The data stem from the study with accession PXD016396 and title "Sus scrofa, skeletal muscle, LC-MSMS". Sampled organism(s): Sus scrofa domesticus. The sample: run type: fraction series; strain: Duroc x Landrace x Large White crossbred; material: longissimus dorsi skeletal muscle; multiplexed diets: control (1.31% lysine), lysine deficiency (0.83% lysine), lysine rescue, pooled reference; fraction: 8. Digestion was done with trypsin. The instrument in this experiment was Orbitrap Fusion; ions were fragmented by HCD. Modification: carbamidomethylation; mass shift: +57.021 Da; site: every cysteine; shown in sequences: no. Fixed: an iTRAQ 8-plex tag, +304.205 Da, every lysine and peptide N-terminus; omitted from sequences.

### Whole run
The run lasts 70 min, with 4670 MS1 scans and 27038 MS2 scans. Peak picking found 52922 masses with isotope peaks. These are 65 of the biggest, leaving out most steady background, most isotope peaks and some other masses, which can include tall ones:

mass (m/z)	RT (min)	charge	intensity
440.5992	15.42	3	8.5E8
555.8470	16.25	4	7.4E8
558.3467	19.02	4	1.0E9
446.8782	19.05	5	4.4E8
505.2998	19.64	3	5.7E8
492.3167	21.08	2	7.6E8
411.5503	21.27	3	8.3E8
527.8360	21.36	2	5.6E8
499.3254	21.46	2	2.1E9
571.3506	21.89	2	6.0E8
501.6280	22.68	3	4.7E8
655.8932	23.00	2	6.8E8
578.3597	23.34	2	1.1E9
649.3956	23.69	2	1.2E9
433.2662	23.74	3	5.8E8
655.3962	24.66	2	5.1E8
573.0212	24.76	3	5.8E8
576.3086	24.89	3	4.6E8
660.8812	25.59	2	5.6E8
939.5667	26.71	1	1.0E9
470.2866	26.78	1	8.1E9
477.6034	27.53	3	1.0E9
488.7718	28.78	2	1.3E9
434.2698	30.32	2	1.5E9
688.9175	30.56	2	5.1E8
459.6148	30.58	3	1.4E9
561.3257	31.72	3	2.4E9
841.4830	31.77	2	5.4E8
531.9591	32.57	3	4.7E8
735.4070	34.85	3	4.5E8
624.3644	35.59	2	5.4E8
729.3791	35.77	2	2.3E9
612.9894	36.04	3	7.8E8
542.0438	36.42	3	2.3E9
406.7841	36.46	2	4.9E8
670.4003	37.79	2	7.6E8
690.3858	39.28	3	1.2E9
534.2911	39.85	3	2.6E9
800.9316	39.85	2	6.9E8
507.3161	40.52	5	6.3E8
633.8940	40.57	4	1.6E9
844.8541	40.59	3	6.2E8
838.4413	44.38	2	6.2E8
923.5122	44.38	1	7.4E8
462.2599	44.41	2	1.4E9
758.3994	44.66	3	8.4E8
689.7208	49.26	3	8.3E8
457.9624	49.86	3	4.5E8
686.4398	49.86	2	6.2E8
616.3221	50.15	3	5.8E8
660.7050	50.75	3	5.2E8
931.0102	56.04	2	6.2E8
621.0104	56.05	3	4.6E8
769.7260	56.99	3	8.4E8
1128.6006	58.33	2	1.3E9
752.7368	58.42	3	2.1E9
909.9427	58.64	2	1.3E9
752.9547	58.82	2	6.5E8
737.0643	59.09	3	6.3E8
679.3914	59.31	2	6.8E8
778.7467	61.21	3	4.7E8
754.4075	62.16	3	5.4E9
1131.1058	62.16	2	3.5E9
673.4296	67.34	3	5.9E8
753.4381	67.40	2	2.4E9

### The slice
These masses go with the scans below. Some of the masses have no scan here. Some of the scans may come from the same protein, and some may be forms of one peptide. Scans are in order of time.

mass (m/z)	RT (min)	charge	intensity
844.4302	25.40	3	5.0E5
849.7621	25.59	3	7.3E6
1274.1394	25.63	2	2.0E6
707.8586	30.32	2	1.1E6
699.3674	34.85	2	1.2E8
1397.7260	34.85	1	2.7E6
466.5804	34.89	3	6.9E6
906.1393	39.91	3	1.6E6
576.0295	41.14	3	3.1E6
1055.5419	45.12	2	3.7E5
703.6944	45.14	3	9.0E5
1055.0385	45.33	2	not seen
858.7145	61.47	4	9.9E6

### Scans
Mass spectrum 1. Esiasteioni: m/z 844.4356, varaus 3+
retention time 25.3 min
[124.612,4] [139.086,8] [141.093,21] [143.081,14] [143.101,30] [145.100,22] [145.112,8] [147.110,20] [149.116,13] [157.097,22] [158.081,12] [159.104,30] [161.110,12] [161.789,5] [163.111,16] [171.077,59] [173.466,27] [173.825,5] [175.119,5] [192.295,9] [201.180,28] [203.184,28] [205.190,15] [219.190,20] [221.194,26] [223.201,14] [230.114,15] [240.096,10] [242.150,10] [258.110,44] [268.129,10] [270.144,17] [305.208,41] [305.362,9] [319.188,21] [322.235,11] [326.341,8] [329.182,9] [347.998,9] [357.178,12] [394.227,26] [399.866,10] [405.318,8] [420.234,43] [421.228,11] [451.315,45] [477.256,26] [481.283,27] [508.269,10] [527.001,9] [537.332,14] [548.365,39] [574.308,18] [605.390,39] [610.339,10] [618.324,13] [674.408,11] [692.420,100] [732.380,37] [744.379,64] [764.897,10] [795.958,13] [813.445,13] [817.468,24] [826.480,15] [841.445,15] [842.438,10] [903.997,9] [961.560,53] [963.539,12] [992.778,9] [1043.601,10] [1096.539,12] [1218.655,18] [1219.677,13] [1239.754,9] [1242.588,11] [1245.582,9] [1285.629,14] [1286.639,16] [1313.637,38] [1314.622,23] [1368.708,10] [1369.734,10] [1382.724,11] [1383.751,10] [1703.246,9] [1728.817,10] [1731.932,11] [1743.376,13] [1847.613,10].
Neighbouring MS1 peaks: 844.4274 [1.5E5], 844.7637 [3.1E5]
Fragment assignments:
| m/z | ion |
|---|---|
| 451.32 | y1+ +K |
| 548.37 | y2+ +P |
| 605.39 | y3+ +G |
| 692.42 | y4+ +S |
| 961.56 | y7+ +P[+15.9949]GV |
| 481.28 | y7++ |
| 1218.66 | y10+ +P[+15.9949]GS |
| 420.23 | b1+ +D |
| 477.26 | b2+ +G |
| 574.31 | b3+ +P |
| 744.38 | b5+ +P[+15.9949]G |
| 841.45 | b6+ +P |
| 1242.59 | b11+ |
| 1313.64 | b12+ +A |
| 674.41 | y4-H2O+ |
| 1285.63 | a12+ |
| 268.13 | internal GPP[+15.9949] |
| 270.14 | internal P[+15.9949]GV |
| 305.21 | whole tag |
| 1286.64 | a12+ M+1 |
Suggested sequence: DGPP[+15.9949]GPP[+15.9949]GSSGAP[+15.9949]GSP[+15.9949]GVSGPK [moderate]

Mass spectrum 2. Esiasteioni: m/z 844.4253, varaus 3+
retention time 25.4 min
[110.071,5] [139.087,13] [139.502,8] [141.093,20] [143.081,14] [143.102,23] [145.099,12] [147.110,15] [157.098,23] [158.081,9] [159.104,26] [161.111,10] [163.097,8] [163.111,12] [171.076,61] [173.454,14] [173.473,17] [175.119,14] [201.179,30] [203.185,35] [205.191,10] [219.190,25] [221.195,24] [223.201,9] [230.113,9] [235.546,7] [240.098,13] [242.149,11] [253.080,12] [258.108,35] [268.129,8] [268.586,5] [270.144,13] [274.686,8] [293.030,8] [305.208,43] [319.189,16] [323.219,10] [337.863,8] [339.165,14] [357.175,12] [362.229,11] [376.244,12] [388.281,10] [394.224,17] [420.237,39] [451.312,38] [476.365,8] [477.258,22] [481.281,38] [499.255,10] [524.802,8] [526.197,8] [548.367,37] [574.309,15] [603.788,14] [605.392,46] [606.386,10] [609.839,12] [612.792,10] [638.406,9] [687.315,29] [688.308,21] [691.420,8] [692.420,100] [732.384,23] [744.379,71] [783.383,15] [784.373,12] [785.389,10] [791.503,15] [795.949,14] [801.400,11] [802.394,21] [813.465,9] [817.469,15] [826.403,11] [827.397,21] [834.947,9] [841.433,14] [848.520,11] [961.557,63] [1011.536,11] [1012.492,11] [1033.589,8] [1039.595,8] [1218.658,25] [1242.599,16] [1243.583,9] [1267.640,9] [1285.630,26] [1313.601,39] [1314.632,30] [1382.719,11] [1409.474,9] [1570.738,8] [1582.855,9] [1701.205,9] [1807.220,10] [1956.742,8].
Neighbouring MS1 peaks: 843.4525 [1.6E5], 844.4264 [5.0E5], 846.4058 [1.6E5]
Fragment assignments:
| m/z | ion |
|---|---|
| 451.31 | y1+ +K |
| 548.37 | y2+ +P |
| 274.69 | y2++ |
| 605.39 | y3+ +G |
| 692.42 | y4+ +S |
| 791.50 | y5+ +V |
| 848.52 | y6+ +G |
| 961.56 | y7+ +P[+15.9949] |
| 481.28 | y7++ |
| 524.80 | y8++ +S |
| 1218.66 | y10+ +P[+15.9949]G |
| 609.84 | y10++ |
| 420.24 | b1+ +D |
| 477.26 | b2+ +G |
| 574.31 | b3+ +P |
| 744.38 | b5+ +P[+15.9949]G |
| 841.43 | b6+ +P |
| 1242.60 | b11+ |
| 1570.74 | b15+ |
| 240.10 | internal P[+15.9949]GS-H2O |
| 258.11 | internal P[+15.9949]GS |
| 268.13 | internal GPP[+15.9949] |
| 270.14 | internal P[+15.9949]GV |
| 357.18 | internal SP[+15.9949]GV |
Suggested sequence: DGPP[+15.9949]GPP[+15.9949]GSSGAP[+15.9949]GSP[+15.9949]GVSGPK [moderate]

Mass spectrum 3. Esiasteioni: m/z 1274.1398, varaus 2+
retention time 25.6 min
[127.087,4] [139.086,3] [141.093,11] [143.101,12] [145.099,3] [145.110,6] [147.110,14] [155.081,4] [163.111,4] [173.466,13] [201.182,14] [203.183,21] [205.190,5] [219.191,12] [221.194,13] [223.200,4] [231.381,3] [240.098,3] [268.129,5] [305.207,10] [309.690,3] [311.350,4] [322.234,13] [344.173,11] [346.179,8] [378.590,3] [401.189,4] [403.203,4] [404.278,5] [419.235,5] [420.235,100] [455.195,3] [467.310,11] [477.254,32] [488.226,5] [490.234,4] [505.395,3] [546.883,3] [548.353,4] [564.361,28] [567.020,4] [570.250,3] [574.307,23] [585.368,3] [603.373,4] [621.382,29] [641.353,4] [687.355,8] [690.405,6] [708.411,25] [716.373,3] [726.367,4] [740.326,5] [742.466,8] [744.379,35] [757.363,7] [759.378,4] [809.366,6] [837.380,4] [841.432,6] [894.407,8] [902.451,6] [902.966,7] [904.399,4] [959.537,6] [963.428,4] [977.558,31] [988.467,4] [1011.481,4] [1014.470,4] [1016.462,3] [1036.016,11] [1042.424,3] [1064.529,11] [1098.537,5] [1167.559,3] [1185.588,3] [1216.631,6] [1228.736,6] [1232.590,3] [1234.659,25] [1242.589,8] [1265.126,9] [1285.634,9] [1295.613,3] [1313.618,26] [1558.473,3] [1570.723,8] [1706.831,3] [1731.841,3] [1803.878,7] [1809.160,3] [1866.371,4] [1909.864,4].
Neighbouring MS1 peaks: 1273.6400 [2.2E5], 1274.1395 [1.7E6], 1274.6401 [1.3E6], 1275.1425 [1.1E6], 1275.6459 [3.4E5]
Fragment assignments:
| m/z | ion |
|---|---|
| 564.36 | y2+ +P[+15.9949]K |
| 621.38 | y3+ +G |
| 708.41 | y4+ +S |
| 977.56 | y7+ +P[+15.9949]GV |
| 1234.66 | y10+ +P[+15.9949]GS |
| 1706.83 | y16+ |
| 1803.88 | y17+ +P |
| 902.45 | y17++ |
| 1036.02 | y20++ +PP[+15.9949]G |
| 1064.53 | y21++ +G |
| 420.24 | b1+ +D |
| 477.25 | b2+ +G |
| 574.31 | b3+ +P |
| 687.36 | b4+ +P[+15.9949] |
| 744.38 | b5+ +G |
| 841.43 | b6+ +P |
| 1011.48 | b8+ +P[+15.9949]G |
| 1098.54 | b9+ +S |
| 1185.59 | b10+ +S |
| 1242.59 | b11+ +G |
| 1313.62 | b12+ +A |
| 1570.72 | b15+ +P[+15.9949]GS |
| 603.37 | y3-H2O+ |
| 690.41 | y4-H2O+ |
| 959.54 | y7-H2O+ |
| 1216.63 | y10-H2O+ |
| 716.37 | y13-H2O++ |
| 726.37 | b5-H2O+ |
| 1167.56 | b10-H2O+ |
| 1295.61 | b12-H2O+ |
| 1285.63 | a12+ |
| 1265.13 | precursor-H2O++ |
| 127.09 | internal GP-CO |
| 155.08 | internal GP |
| 268.13 | internal GPP[+15.9949] |
Suggested sequence: DGPP[+15.9949]GPP[+15.9949]GSSGAP[+15.9949]GSP[+15.9949]GVSGP[+15.9949]K [moderate]

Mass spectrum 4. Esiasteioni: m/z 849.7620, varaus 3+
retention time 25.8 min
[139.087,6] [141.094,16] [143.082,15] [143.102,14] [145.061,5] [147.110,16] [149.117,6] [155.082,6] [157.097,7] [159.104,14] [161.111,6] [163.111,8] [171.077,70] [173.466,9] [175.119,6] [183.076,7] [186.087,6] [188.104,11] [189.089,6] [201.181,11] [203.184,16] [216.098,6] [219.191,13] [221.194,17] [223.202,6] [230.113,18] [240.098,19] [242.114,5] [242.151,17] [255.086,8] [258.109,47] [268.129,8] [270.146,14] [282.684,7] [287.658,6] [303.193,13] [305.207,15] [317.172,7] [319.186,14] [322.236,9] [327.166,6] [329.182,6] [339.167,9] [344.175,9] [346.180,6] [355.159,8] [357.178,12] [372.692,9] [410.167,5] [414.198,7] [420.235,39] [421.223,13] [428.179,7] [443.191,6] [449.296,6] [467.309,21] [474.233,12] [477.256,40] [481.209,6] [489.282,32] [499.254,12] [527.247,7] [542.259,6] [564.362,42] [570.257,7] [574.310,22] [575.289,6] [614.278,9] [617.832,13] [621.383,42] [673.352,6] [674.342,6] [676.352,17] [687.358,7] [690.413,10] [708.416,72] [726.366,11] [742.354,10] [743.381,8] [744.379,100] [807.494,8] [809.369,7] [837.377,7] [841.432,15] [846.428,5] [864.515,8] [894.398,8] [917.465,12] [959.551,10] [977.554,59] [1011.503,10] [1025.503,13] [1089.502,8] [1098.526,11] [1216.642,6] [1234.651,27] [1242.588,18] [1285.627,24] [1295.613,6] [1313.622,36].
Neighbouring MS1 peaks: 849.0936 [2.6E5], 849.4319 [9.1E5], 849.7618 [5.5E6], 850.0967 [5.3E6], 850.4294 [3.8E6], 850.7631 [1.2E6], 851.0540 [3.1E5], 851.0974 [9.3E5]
Fragment assignments:
| m/z | ion |
|---|---|
| 564.36 | y2+ +P[+15.9949]K |
| 282.68 | y2++ |
| 621.38 | y3+ +G |
| 708.42 | y4+ +S |
| 807.49 | y5+ +V |
| 864.52 | y6+ +G |
| 977.55 | y7+ +P[+15.9949] |
| 489.28 | y7++ |
| 1234.65 | y10+ +P[+15.9949]GS |
| 617.83 | y10++ |
| 420.24 | b1+ +D |
| 477.26 | b2+ +G |
| 574.31 | b3+ +P |
| 687.36 | b4+ +P[+15.9949] |
| 744.38 | b5+ +G |
| 841.43 | b6+ +P |
| 1011.50 | b8+ +P[+15.9949]G |
| 1098.53 | b9+ +S |
| 1242.59 | b11+ +SG |
| 1313.62 | b12+ +A |
| 690.41 | y4-H2O+ |
| 959.55 | y7-H2O+ |
| 1216.64 | y10-H2O+ |
| 673.35 | y12-NH3++ |
| 726.37 | b5-H2O+ |
| 1295.61 | b12-H2O+ |
| 1285.63 | a12+ |
| 143.08 | internal P[+15.9949]G-CO |
| 145.06 | internal GS |
| 155.08 | internal GP |
| 157.10 | internal GV |
| 171.08 | internal P[+15.9949]G |
| 216.10 | internal SGA |
| 240.10 | internal P[+15.9949]GS-H2O |
| 242.11 | internal GAP[+15.9949] |
| 258.11 | internal P[+15.9949]GS |
| 268.13 | internal GPP[+15.9949] |
| 270.15 | internal P[+15.9949]GV |
| 355.16 | internal PP[+15.9949]GS |
| 357.18 | internal SP[+15.9949]GV |
| 414.20 | internal P[+15.9949]GVSG |
| 527.25 | internal P[+15.9949]GSP[+15.9949]GV |
Suggested sequence: DGPP[+15.9949]GPP[+15.9949]GSSGAP[+15.9949]GSP[+15.9949]GVSGP[+15.9949]K [moderate]

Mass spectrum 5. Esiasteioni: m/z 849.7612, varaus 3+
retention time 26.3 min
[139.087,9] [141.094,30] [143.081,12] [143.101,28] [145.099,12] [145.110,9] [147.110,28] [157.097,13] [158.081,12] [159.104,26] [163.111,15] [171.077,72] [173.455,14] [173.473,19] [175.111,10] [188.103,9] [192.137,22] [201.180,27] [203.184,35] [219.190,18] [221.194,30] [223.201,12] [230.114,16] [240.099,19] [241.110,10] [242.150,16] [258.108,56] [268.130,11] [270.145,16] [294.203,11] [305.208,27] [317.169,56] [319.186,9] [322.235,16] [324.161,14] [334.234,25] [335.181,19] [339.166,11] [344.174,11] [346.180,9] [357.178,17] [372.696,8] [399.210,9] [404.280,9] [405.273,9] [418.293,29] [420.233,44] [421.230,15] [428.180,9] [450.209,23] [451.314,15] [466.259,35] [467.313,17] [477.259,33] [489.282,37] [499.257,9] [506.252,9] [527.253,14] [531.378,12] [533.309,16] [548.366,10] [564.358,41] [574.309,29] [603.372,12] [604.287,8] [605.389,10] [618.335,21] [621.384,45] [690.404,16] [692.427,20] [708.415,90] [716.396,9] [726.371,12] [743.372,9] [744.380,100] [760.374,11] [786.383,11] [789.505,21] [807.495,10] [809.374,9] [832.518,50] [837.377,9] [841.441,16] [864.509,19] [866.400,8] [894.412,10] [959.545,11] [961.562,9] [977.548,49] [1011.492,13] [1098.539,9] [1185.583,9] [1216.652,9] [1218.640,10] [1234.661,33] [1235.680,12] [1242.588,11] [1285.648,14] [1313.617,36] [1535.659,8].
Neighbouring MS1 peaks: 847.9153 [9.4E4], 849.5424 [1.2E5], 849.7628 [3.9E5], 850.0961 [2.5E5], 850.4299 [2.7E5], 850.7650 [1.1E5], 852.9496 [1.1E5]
Fragment assignments:
| m/z | ion |
|---|---|
| 451.31 | y1+ +K |
| 564.36 | y2+ +P[+15.9949] |
| 621.38 | y3+ +G |
| 708.42 | y4+ +S |
| 807.50 | y5+ +V |
| 864.51 | y6+ +G |
| 977.55 | y7+ +P[+15.9949] |
| 489.28 | y7++ |
| 1234.66 | y10+ +P[+15.9949]GS |
| 420.23 | b1+ +D |
| 477.26 | b2+ +G |
| 574.31 | b3+ +P |
| 744.38 | b5+ +P[+15.9949]G |
| 841.44 | b6+ +P |
| 1011.49 | b8+ +P[+15.9949]G |
| 1098.54 | b9+ +S |
| 1185.58 | b10+ +S |
| 1242.59 | b11+ +G |
| 1313.62 | b12+ +A |
| 603.37 | y3-H2O+ |
| 690.40 | y4-H2O+ |
| 959.55 | y7-H2O+ |
| 1216.65 | y10-H2O+ |
| 760.37 | y14-NH3++ |
| 726.37 | b5-H2O+ |
| 258.11 | internal P[+15.9949]GS |
| 268.13 | internal GPP[+15.9949] |
| 270.15 | internal P[+15.9949]GV |
| 357.18 | internal SP[+15.9949]GV |
Suggested sequence: DGPP[+15.9949]GPP[+15.9949]GSSGAP[+15.9949]GSP[+15.9949]GVSGP[+15.9949]K [moderate]

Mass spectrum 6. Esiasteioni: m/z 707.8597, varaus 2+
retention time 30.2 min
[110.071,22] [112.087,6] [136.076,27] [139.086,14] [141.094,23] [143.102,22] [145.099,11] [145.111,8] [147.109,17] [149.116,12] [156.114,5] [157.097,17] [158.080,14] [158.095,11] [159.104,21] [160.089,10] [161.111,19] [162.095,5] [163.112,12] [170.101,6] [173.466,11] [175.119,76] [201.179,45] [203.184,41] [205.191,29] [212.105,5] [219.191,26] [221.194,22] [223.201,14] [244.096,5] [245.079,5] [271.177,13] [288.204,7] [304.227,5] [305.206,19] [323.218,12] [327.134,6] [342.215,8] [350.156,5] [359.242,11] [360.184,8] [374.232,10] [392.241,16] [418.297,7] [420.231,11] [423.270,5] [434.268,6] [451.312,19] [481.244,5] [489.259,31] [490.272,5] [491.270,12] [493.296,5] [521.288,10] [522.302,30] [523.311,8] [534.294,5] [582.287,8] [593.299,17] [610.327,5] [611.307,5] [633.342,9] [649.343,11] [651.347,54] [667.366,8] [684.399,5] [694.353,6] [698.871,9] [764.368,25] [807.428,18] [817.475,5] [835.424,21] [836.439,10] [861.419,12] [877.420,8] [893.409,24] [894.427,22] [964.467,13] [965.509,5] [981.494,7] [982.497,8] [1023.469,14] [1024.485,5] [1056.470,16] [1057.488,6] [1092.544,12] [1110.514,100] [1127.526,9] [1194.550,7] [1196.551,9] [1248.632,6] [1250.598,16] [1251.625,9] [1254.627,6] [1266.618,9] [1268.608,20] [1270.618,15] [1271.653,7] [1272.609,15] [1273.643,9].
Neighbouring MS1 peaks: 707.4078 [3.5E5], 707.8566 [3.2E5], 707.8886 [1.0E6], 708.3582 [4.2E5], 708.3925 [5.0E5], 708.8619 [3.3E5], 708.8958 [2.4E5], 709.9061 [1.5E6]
Fragment assignments:
| m/z | ion |
|---|---|
| 175.12 | y1+ +R |
| 288.20 | y2+ +L |
| 359.24 | y3+ +A |
| 522.30 | y4+ +Y |
| 651.35 | y5+ +E |
| 894.43 | y7+ +QD |
| 1023.47 | y8+ +E |
| 392.24 | b1+ +S |
| 521.29 | b2+ +E |
| 649.34 | b3+ +Q |
| 764.37 | b4+ +D |
| 893.41 | b5+ +E |
| 1056.47 | b6+ +Y |
| 1127.53 | b7+ +A |
| 158.10 | y1-NH3+ |
| 271.18 | y2-NH3+ |
| 342.22 | y3-NH3+ |
| 633.34 | y5-H2O+ |
| 877.42 | y7-NH3+ |
| 493.30 | a2+ |
| 112.09 | imm. R-NH3 |
| 136.08 | imm. Y |
Suggested sequence: SEQDEYALR [very strong]

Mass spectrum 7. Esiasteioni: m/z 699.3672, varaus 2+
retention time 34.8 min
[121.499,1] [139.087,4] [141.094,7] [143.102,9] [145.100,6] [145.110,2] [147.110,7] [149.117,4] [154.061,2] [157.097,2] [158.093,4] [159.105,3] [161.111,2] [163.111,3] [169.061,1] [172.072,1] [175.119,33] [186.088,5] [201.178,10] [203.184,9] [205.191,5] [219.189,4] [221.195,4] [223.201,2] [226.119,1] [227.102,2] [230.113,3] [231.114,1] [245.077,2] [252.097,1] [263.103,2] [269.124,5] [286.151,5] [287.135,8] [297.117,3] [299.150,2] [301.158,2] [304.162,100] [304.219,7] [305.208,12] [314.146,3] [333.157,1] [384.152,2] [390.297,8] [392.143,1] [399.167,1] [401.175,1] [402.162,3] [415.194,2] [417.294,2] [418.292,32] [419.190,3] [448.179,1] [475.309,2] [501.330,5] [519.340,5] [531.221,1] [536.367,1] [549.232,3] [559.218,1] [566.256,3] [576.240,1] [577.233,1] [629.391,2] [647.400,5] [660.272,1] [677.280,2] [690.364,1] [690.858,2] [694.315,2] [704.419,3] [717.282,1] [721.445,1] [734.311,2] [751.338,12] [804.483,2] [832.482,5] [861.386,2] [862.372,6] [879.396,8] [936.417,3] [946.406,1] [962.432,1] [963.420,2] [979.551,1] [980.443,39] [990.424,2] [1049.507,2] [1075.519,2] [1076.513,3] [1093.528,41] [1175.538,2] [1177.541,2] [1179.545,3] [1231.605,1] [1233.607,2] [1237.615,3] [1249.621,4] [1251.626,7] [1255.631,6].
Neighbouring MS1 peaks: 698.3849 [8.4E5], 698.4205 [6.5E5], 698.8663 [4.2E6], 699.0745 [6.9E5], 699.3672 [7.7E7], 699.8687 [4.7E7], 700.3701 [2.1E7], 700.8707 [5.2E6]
Fragment assignments:
| m/z | ion |
|---|---|
| 175.12 | y1+ +R |
| 304.16 | y2+ +E |
| 419.19 | y3+ +D |
| 566.26 | y4+ +F |
| 694.32 | y5+ +Q |
| 751.34 | y6+ +G |
| 879.40 | y7+ +Q |
| 980.44 | y8+ +T |
| 418.29 | b1+ +I |
| 519.34 | b2+ +T |
| 647.40 | b3+ +Q |
| 704.42 | b4+ +G |
| 832.48 | b5+ +Q |
| 979.55 | b6+ +F |
| 158.09 | y1-NH3+ |
| 286.15 | y2-H2O+ |
| 287.14 | y2-NH3+ |
| 401.18 | y3-H2O+ |
| 402.16 | y3-NH3+ |
| 549.23 | y4-NH3+ |
| 734.31 | y6-NH3+ |
| 861.39 | y7-H2O+ |
| 862.37 | y7-NH3+ |
| 962.43 | y8-H2O+ |
| 963.42 | y8-NH3+ |
| 501.33 | b2-H2O+ |
| 629.39 | b3-H2O+ |
| 390.30 | a1+ |
| 804.48 | a5+ |
| 690.36 | precursor-H2O++ |
| 690.86 | precursor-NH3++ |
| 186.09 | internal QG |
| 230.11 | internal TQ |
| 245.08 | internal DE |
| 263.10 | internal FD |
| 314.15 | internal QGQ |
| 333.16 | internal GQF |
| 392.14 | internal FDE |
| 415.19 | internal TQGQ |
| 448.18 | internal GQFD |
| 231.11 | internal TQ M+1 |
Suggested sequence: ITQGQFDER [very strong]

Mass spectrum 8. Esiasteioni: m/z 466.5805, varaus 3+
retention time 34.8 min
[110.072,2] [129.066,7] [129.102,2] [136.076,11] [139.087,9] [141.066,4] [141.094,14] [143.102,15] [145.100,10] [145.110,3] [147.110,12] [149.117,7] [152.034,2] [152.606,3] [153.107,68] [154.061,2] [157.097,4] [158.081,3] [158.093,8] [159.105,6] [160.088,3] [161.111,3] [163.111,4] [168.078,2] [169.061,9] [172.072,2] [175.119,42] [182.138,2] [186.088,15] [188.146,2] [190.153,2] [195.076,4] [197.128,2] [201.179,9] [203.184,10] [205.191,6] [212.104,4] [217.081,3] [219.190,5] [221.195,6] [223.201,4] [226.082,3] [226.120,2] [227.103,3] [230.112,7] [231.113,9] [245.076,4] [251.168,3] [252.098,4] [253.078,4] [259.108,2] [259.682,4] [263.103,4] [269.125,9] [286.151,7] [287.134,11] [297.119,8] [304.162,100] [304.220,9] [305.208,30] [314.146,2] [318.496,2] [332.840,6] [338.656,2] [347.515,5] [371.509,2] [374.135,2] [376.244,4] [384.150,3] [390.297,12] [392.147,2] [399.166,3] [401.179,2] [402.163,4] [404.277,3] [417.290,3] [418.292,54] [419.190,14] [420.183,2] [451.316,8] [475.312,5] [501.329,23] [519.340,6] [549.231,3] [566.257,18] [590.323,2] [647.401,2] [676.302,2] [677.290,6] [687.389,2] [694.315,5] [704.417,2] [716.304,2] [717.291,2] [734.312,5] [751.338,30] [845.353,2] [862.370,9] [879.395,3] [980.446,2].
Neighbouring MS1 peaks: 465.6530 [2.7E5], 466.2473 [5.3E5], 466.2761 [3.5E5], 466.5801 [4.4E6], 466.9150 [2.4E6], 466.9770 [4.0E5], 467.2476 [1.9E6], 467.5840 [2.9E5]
Same neutral mass as scan 7, at another charge and at about the same time. The peaks in common include scan 7's y1+, y2+, y3+, y4+, y5+, y6+, y7+ and y8+.
Fragment assignments:
| m/z | ion |
|---|---|
| 175.12 | y1+ +R |
| 304.16 | y2+ +E |
| 419.19 | y3+ +D |
| 566.26 | y4+ +F |
| 694.32 | y5+ +Q |
| 751.34 | y6+ +G |
| 879.40 | y7+ +Q |
| 980.45 | y8+ +T |
| 418.29 | b1+ +I |
| 519.34 | b2+ +T |
| 647.40 | b3+ +Q |
| 704.42 | b4+ +G |
| 158.09 | y1-NH3+ |
| 286.15 | y2-H2O+ |
| 287.13 | y2-NH3+ |
| 401.18 | y3-H2O+ |
| 402.16 | y3-NH3+ |
| 549.23 | y4-NH3+ |
| 676.30 | y5-H2O+ |
| 677.29 | y5-NH3+ |
| 338.66 | y5-H2O++ |
| 734.31 | y6-NH3+ |
| 862.37 | y7-NH3+ |
| 501.33 | b2-H2O+ |
| 687.39 | b4-NH3+ |
| 390.30 | a1+ |
| 186.09 | internal QG |
| 212.10 | internal TQ-H2O |
| 217.08 | internal DE-CO |
| 230.11 | internal TQ |
| 245.08 | internal DE |
| 263.10 | internal FD |
| 314.15 | internal QGQ |
| 374.14 | internal FDE-H2O |
| 392.15 | internal FDE |
Suggested sequence: ITQGQFDER [very strong]

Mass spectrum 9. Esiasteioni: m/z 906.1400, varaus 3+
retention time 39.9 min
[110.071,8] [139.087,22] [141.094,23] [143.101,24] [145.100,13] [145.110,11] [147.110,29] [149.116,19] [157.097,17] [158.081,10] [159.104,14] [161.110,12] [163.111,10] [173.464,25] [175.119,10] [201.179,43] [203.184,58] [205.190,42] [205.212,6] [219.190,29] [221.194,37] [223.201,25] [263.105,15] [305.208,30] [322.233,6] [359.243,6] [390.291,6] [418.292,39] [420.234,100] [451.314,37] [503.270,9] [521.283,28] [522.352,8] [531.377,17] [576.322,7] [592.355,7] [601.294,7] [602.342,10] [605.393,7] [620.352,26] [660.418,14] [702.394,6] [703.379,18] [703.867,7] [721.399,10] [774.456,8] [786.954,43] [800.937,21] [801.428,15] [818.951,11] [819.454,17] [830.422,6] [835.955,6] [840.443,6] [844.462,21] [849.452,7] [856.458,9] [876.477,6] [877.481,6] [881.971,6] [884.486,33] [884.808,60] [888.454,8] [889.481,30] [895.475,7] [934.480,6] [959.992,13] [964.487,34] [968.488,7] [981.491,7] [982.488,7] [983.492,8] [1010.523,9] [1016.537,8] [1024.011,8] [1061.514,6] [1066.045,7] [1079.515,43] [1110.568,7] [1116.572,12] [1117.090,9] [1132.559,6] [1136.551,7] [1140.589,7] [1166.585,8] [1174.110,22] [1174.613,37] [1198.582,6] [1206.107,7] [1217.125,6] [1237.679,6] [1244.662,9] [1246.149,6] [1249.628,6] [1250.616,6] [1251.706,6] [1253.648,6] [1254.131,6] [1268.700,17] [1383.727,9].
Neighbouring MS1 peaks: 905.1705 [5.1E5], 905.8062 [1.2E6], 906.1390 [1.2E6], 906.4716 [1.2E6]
Fragment assignments:
| m/z | ion |
|---|---|
| 451.31 | y1+ +K |
| 522.35 | y2+ +A |
| 818.95 | y12++ |
| 876.48 | y13++ +N[+0.9840] |
| 420.23 | b1+ +D |
| 521.28 | b2+ +T |
| 620.35 | b3+ +V |
| 721.40 | b4+ +T |
| 849.45 | b5+ +Q |
| 964.49 | b6+ +D |
| 1079.52 | b7+ +N[+0.9840] |
| 1136.55 | b8+ +G |
| 1249.63 | b9+ +I |
| 895.48 | b14++ |
| 959.99 | b15++ +E |
| 1024.01 | b16++ +Q |
| 605.39 | y3-CH4SO+ |
| 786.95 | y12-CH4SO++ |
| 844.46 | y13-CH4SO++ |
| 503.27 | b2-H2O+ |
| 602.34 | b3-H2O+ |
| 703.38 | b4-H2O+ |
| 1061.51 | b7-H2O+ |
| 830.42 | b13-NH3++ |
| 592.36 | a3+ |
| 819.45 | y12++ M+1 |
Suggested sequence: DTVTQDN[+0.9840]GIRPSSLEQM[+15.9949]AK with an M+1 precursor [strong]

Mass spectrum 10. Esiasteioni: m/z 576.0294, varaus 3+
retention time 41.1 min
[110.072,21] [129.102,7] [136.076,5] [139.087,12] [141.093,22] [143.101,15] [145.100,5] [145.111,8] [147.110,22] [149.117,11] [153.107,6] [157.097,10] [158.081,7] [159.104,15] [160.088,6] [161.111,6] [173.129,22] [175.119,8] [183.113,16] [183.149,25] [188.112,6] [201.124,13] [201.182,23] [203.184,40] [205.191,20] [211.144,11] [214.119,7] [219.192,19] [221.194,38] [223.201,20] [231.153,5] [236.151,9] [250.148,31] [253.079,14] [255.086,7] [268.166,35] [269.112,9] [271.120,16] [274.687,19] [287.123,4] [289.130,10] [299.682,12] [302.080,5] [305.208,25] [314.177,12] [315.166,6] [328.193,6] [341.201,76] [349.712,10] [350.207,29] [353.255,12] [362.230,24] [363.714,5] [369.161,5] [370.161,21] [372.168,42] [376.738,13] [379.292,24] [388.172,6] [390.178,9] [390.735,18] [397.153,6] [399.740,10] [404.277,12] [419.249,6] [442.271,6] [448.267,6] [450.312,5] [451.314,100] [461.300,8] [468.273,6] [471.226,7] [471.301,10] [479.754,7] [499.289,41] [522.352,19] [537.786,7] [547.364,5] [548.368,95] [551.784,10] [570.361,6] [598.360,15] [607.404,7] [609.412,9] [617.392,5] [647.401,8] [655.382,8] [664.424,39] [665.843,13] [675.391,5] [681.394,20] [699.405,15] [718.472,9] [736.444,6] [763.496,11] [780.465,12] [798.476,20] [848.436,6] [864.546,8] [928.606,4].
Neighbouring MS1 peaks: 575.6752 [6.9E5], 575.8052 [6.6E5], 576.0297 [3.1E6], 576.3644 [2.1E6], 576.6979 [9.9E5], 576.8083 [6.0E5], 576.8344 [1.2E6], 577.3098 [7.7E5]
Fragment assignments:
| m/z | ion |
|---|---|
| 451.31 | y1+ +K |
| 548.37 | y2+ +P |
| 274.69 | y2++ |
| 718.47 | y4+ +GI |
| 928.61 | y6+ +PI |
| 362.23 | b1+ +G |
| 499.29 | b2+ +H |
| 250.15 | b2++ |
| 598.36 | b3+ +V |
| 299.68 | b3++ |
| 699.41 | b4+ +T |
| 350.21 | b4++ |
| 798.48 | b5+ +V |
| 399.74 | b5++ |
| 448.27 | b6++ +P |
| 681.39 | b4-H2O+ |
| 341.20 | b4-H2O++ |
| 780.47 | b5-H2O+ |
| 390.74 | b5-H2O++ |
| 471.30 | a2+ |
| 268.17 | internal PIG |
| 110.07 | imm. H |
Suggested sequence: GHVTVPIGIPK [very strong]

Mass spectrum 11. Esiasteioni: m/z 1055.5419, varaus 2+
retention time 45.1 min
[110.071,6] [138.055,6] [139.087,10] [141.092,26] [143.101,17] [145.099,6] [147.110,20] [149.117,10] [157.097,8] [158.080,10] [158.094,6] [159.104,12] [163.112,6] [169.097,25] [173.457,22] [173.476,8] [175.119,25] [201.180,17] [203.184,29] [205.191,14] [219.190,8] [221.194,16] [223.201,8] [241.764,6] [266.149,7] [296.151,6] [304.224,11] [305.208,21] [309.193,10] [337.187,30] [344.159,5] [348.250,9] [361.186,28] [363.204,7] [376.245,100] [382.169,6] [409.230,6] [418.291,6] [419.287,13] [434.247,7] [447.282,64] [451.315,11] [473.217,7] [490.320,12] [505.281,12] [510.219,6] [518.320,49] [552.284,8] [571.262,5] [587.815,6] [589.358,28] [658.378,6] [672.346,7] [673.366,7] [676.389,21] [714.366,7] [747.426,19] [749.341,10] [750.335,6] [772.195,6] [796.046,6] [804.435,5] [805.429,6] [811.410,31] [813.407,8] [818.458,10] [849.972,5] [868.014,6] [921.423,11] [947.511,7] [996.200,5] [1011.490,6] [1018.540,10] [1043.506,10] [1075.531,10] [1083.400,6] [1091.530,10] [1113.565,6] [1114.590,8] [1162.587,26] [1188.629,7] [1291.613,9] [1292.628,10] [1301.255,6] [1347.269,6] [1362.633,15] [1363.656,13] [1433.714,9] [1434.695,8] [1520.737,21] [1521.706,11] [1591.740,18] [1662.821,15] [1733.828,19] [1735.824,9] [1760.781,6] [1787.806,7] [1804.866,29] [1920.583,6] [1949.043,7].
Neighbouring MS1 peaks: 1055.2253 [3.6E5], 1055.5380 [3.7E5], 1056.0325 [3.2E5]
Fragment assignments:
| m/z | ion |
|---|---|
| 175.12 | y1+ +R |
| 361.19 | y3+ +GE |
| 749.34 | y7+ |
| 921.42 | y9+ +AT |
| 1091.53 | y11+ +GI |
| 1162.59 | y12+ +A |
| 1291.61 | y13+ +E |
| 1362.63 | y14+ +A |
| 1433.71 | y15+ +A |
| 1520.74 | y16+ +S |
| 1591.74 | y17+ +A |
| 1662.82 | y18+ +A |
| 1733.83 | y19+ +A |
| 376.25 | b1+ +A |
| 447.28 | b2+ +A |
| 518.32 | b3+ +A |
| 589.36 | b4+ +A |
| 676.39 | b5+ +S |
| 747.43 | b6+ +A |
| 818.46 | b7+ +A |
| 947.51 | b8+ +E |
| 1018.54 | b9+ +A |
| 1188.63 | b11+ +GI |
| 158.09 | y1-NH3+ |
| 344.16 | y3-NH3+ |
| 658.38 | b5-H2O+ |
| 348.25 | a1+ |
| 419.29 | a2+ |
| 490.32 | a3+ |
Suggested sequence: AAAASAAEAGIATTGTEGER with an M+1 precursor [very strong]

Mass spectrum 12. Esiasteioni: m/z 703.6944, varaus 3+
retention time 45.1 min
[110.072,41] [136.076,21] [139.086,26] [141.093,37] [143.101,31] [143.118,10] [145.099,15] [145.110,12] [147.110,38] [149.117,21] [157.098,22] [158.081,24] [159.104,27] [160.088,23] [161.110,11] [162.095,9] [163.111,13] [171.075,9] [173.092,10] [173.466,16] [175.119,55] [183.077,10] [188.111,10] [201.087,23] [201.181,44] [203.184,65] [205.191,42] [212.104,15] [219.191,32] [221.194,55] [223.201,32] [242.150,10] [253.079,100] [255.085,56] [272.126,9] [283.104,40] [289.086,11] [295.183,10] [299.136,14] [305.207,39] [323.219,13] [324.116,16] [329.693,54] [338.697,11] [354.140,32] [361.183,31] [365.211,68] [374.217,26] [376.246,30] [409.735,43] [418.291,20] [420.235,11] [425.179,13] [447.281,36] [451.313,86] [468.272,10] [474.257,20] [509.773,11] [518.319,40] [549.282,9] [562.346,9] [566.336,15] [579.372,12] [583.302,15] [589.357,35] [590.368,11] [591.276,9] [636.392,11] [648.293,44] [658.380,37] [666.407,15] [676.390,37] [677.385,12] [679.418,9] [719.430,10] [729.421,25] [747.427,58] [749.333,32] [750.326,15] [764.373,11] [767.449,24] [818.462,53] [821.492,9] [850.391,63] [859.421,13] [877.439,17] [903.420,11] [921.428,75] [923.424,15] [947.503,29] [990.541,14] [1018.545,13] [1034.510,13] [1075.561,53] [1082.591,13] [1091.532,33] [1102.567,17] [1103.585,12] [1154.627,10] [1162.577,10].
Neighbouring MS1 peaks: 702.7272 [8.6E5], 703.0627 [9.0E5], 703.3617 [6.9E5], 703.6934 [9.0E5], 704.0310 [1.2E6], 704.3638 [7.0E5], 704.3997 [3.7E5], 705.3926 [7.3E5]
Fragment assignments:
| m/z | ion |
|---|---|
| 175.12 | y1+ +R |
| 361.18 | y3+ +GE |
| 591.28 | y5+ +TE |
| 648.29 | y6+ +G |
| 749.33 | y7+ +T |
| 850.39 | y8+ +T |
| 921.43 | y9+ +A |
| 1034.51 | y10+ +I |
| 1091.53 | y11+ +G |
| 1162.58 | y12+ +A |
| 376.25 | b1+ +A |
| 447.28 | b2+ +A |
| 518.32 | b3+ +A |
| 589.36 | b4+ +A |
| 676.39 | b5+ +S |
| 747.43 | b6+ +A |
| 818.46 | b7+ +A |
| 947.50 | b8+ +E |
| 1018.55 | b9+ +A |
| 1075.56 | b10+ +G |
| 903.42 | y9-H2O+ |
| 658.38 | b5-H2O+ |
| 729.42 | b6-H2O+ |
| 719.43 | a6+ |
| 242.15 | internal AGI |
| 272.13 | internal AAE |
Suggested sequence: AAAASAAEAGIATTGTEGER [very strong]

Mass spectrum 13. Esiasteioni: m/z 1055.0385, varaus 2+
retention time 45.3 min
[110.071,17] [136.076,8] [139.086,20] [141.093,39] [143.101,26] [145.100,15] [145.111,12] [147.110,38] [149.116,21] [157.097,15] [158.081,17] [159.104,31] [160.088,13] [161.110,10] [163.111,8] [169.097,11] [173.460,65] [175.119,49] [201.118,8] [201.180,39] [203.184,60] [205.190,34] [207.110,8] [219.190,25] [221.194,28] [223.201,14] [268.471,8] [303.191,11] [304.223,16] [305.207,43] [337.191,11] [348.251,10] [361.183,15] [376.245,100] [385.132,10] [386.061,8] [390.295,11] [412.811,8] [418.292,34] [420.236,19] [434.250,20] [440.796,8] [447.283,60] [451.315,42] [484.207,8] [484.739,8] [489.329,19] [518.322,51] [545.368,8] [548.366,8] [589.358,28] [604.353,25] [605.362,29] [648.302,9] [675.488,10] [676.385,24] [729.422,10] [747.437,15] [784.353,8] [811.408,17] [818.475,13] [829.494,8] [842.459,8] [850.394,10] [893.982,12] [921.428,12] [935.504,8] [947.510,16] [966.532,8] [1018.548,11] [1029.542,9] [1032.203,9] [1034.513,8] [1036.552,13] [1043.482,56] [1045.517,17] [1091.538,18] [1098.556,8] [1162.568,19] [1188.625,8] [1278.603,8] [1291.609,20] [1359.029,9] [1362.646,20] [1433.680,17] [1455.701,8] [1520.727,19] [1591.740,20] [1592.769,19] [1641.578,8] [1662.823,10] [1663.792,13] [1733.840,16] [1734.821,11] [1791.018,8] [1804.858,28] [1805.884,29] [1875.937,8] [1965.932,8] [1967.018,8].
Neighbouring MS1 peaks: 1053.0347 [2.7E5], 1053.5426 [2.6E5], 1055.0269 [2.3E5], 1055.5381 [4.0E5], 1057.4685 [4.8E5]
The same neutral mass as scan 12, at another charge and at about the same time. Shared peaks include that scan's y1+, y3+, y6+, y8+, y9+, y10+, y11+ and y12+.
Fragment assignments:
| m/z | ion |
|---|---|
| 175.12 | y1+ +R |
| 361.18 | y3+ +GE |
| 648.30 | y6+ +GTE |
| 850.39 | y8+ +TT |
| 921.43 | y9+ +A |
| 1034.51 | y10+ +I |
| 1091.54 | y11+ +G |
| 1162.57 | y12+ +A |
| 1291.61 | y13+ +E |
| 1362.65 | y14+ +A |
| 1433.68 | y15+ +A |
| 1520.73 | y16+ +S |
| 1591.74 | y17+ +A |
| 1662.82 | y18+ +A |
| 1733.84 | y19+ +A |
| 376.25 | b1+ +A |
| 447.28 | b2+ +A |
| 518.32 | b3+ +A |
| 589.36 | b4+ +A |
| 676.39 | b5+ +S |
| 747.44 | b6+ +A |
| 818.48 | b7+ +A |
| 947.51 | b8+ +E |
| 1018.55 | b9+ +A |
| 1805.88 | b18+ |
| 729.42 | b6-H2O+ |
| 348.25 | a1+ |
Suggested sequence: AAAASAAEAGIATTGTEGER [very strong]

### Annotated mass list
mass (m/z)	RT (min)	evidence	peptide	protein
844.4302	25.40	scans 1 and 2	DGPP[+15.9949]GPP[+15.9949]GSSGAP[+15.9949]GSP[+15.9949]GVSGPK (uncertain)	COL3A1, if the peptide is right
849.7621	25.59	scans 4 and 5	DGPP[+15.9949]GPP[+15.9949]GSSGAP[+15.9949]GSP[+15.9949]GVSGP[+15.9949]K (uncertain)	COL3A1, if the peptide is right
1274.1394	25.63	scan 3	DGPP[+15.9949]GPP[+15.9949]GSSGAP[+15.9949]GSP[+15.9949]GVSGP[+15.9949]K (uncertain)	COL3A1, if the peptide is right
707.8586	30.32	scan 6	SEQDEYALR	HADHB
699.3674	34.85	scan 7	ITQGQFDER	CKMT2
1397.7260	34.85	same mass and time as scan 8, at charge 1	ITQGQFDER	CKMT2
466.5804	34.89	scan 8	ITQGQFDER	CKMT2
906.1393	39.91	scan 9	DTVTQDN[+0.9840]GIRPSSLEQM[+15.9949]AK with an M+1 precursor	HADHB
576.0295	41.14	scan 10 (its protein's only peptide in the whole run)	GHVTVPIGIPK	C4a anaphylatoxin (A0A8D1JAI8) (rests on one peptide)
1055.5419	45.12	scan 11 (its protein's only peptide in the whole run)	AAAASAAEAGIATTGTEGER with an M+1 precursor	PSMD4 (rests on one peptide)
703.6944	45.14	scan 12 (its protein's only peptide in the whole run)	AAAASAAEAGIATTGTEGER	PSMD4 (rests on one peptide)
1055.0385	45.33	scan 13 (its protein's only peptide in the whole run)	AAAASAAEAGIATTGTEGER	PSMD4 (rests on one peptide)
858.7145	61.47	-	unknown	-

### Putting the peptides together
- Scans 6 and 9: 2 peptides of Trifunctional enzyme subunit beta, mitochondrial (HADHB, A0A8D1ME30). These scans cover residues 276-284 and 310-328 of its 534 residues.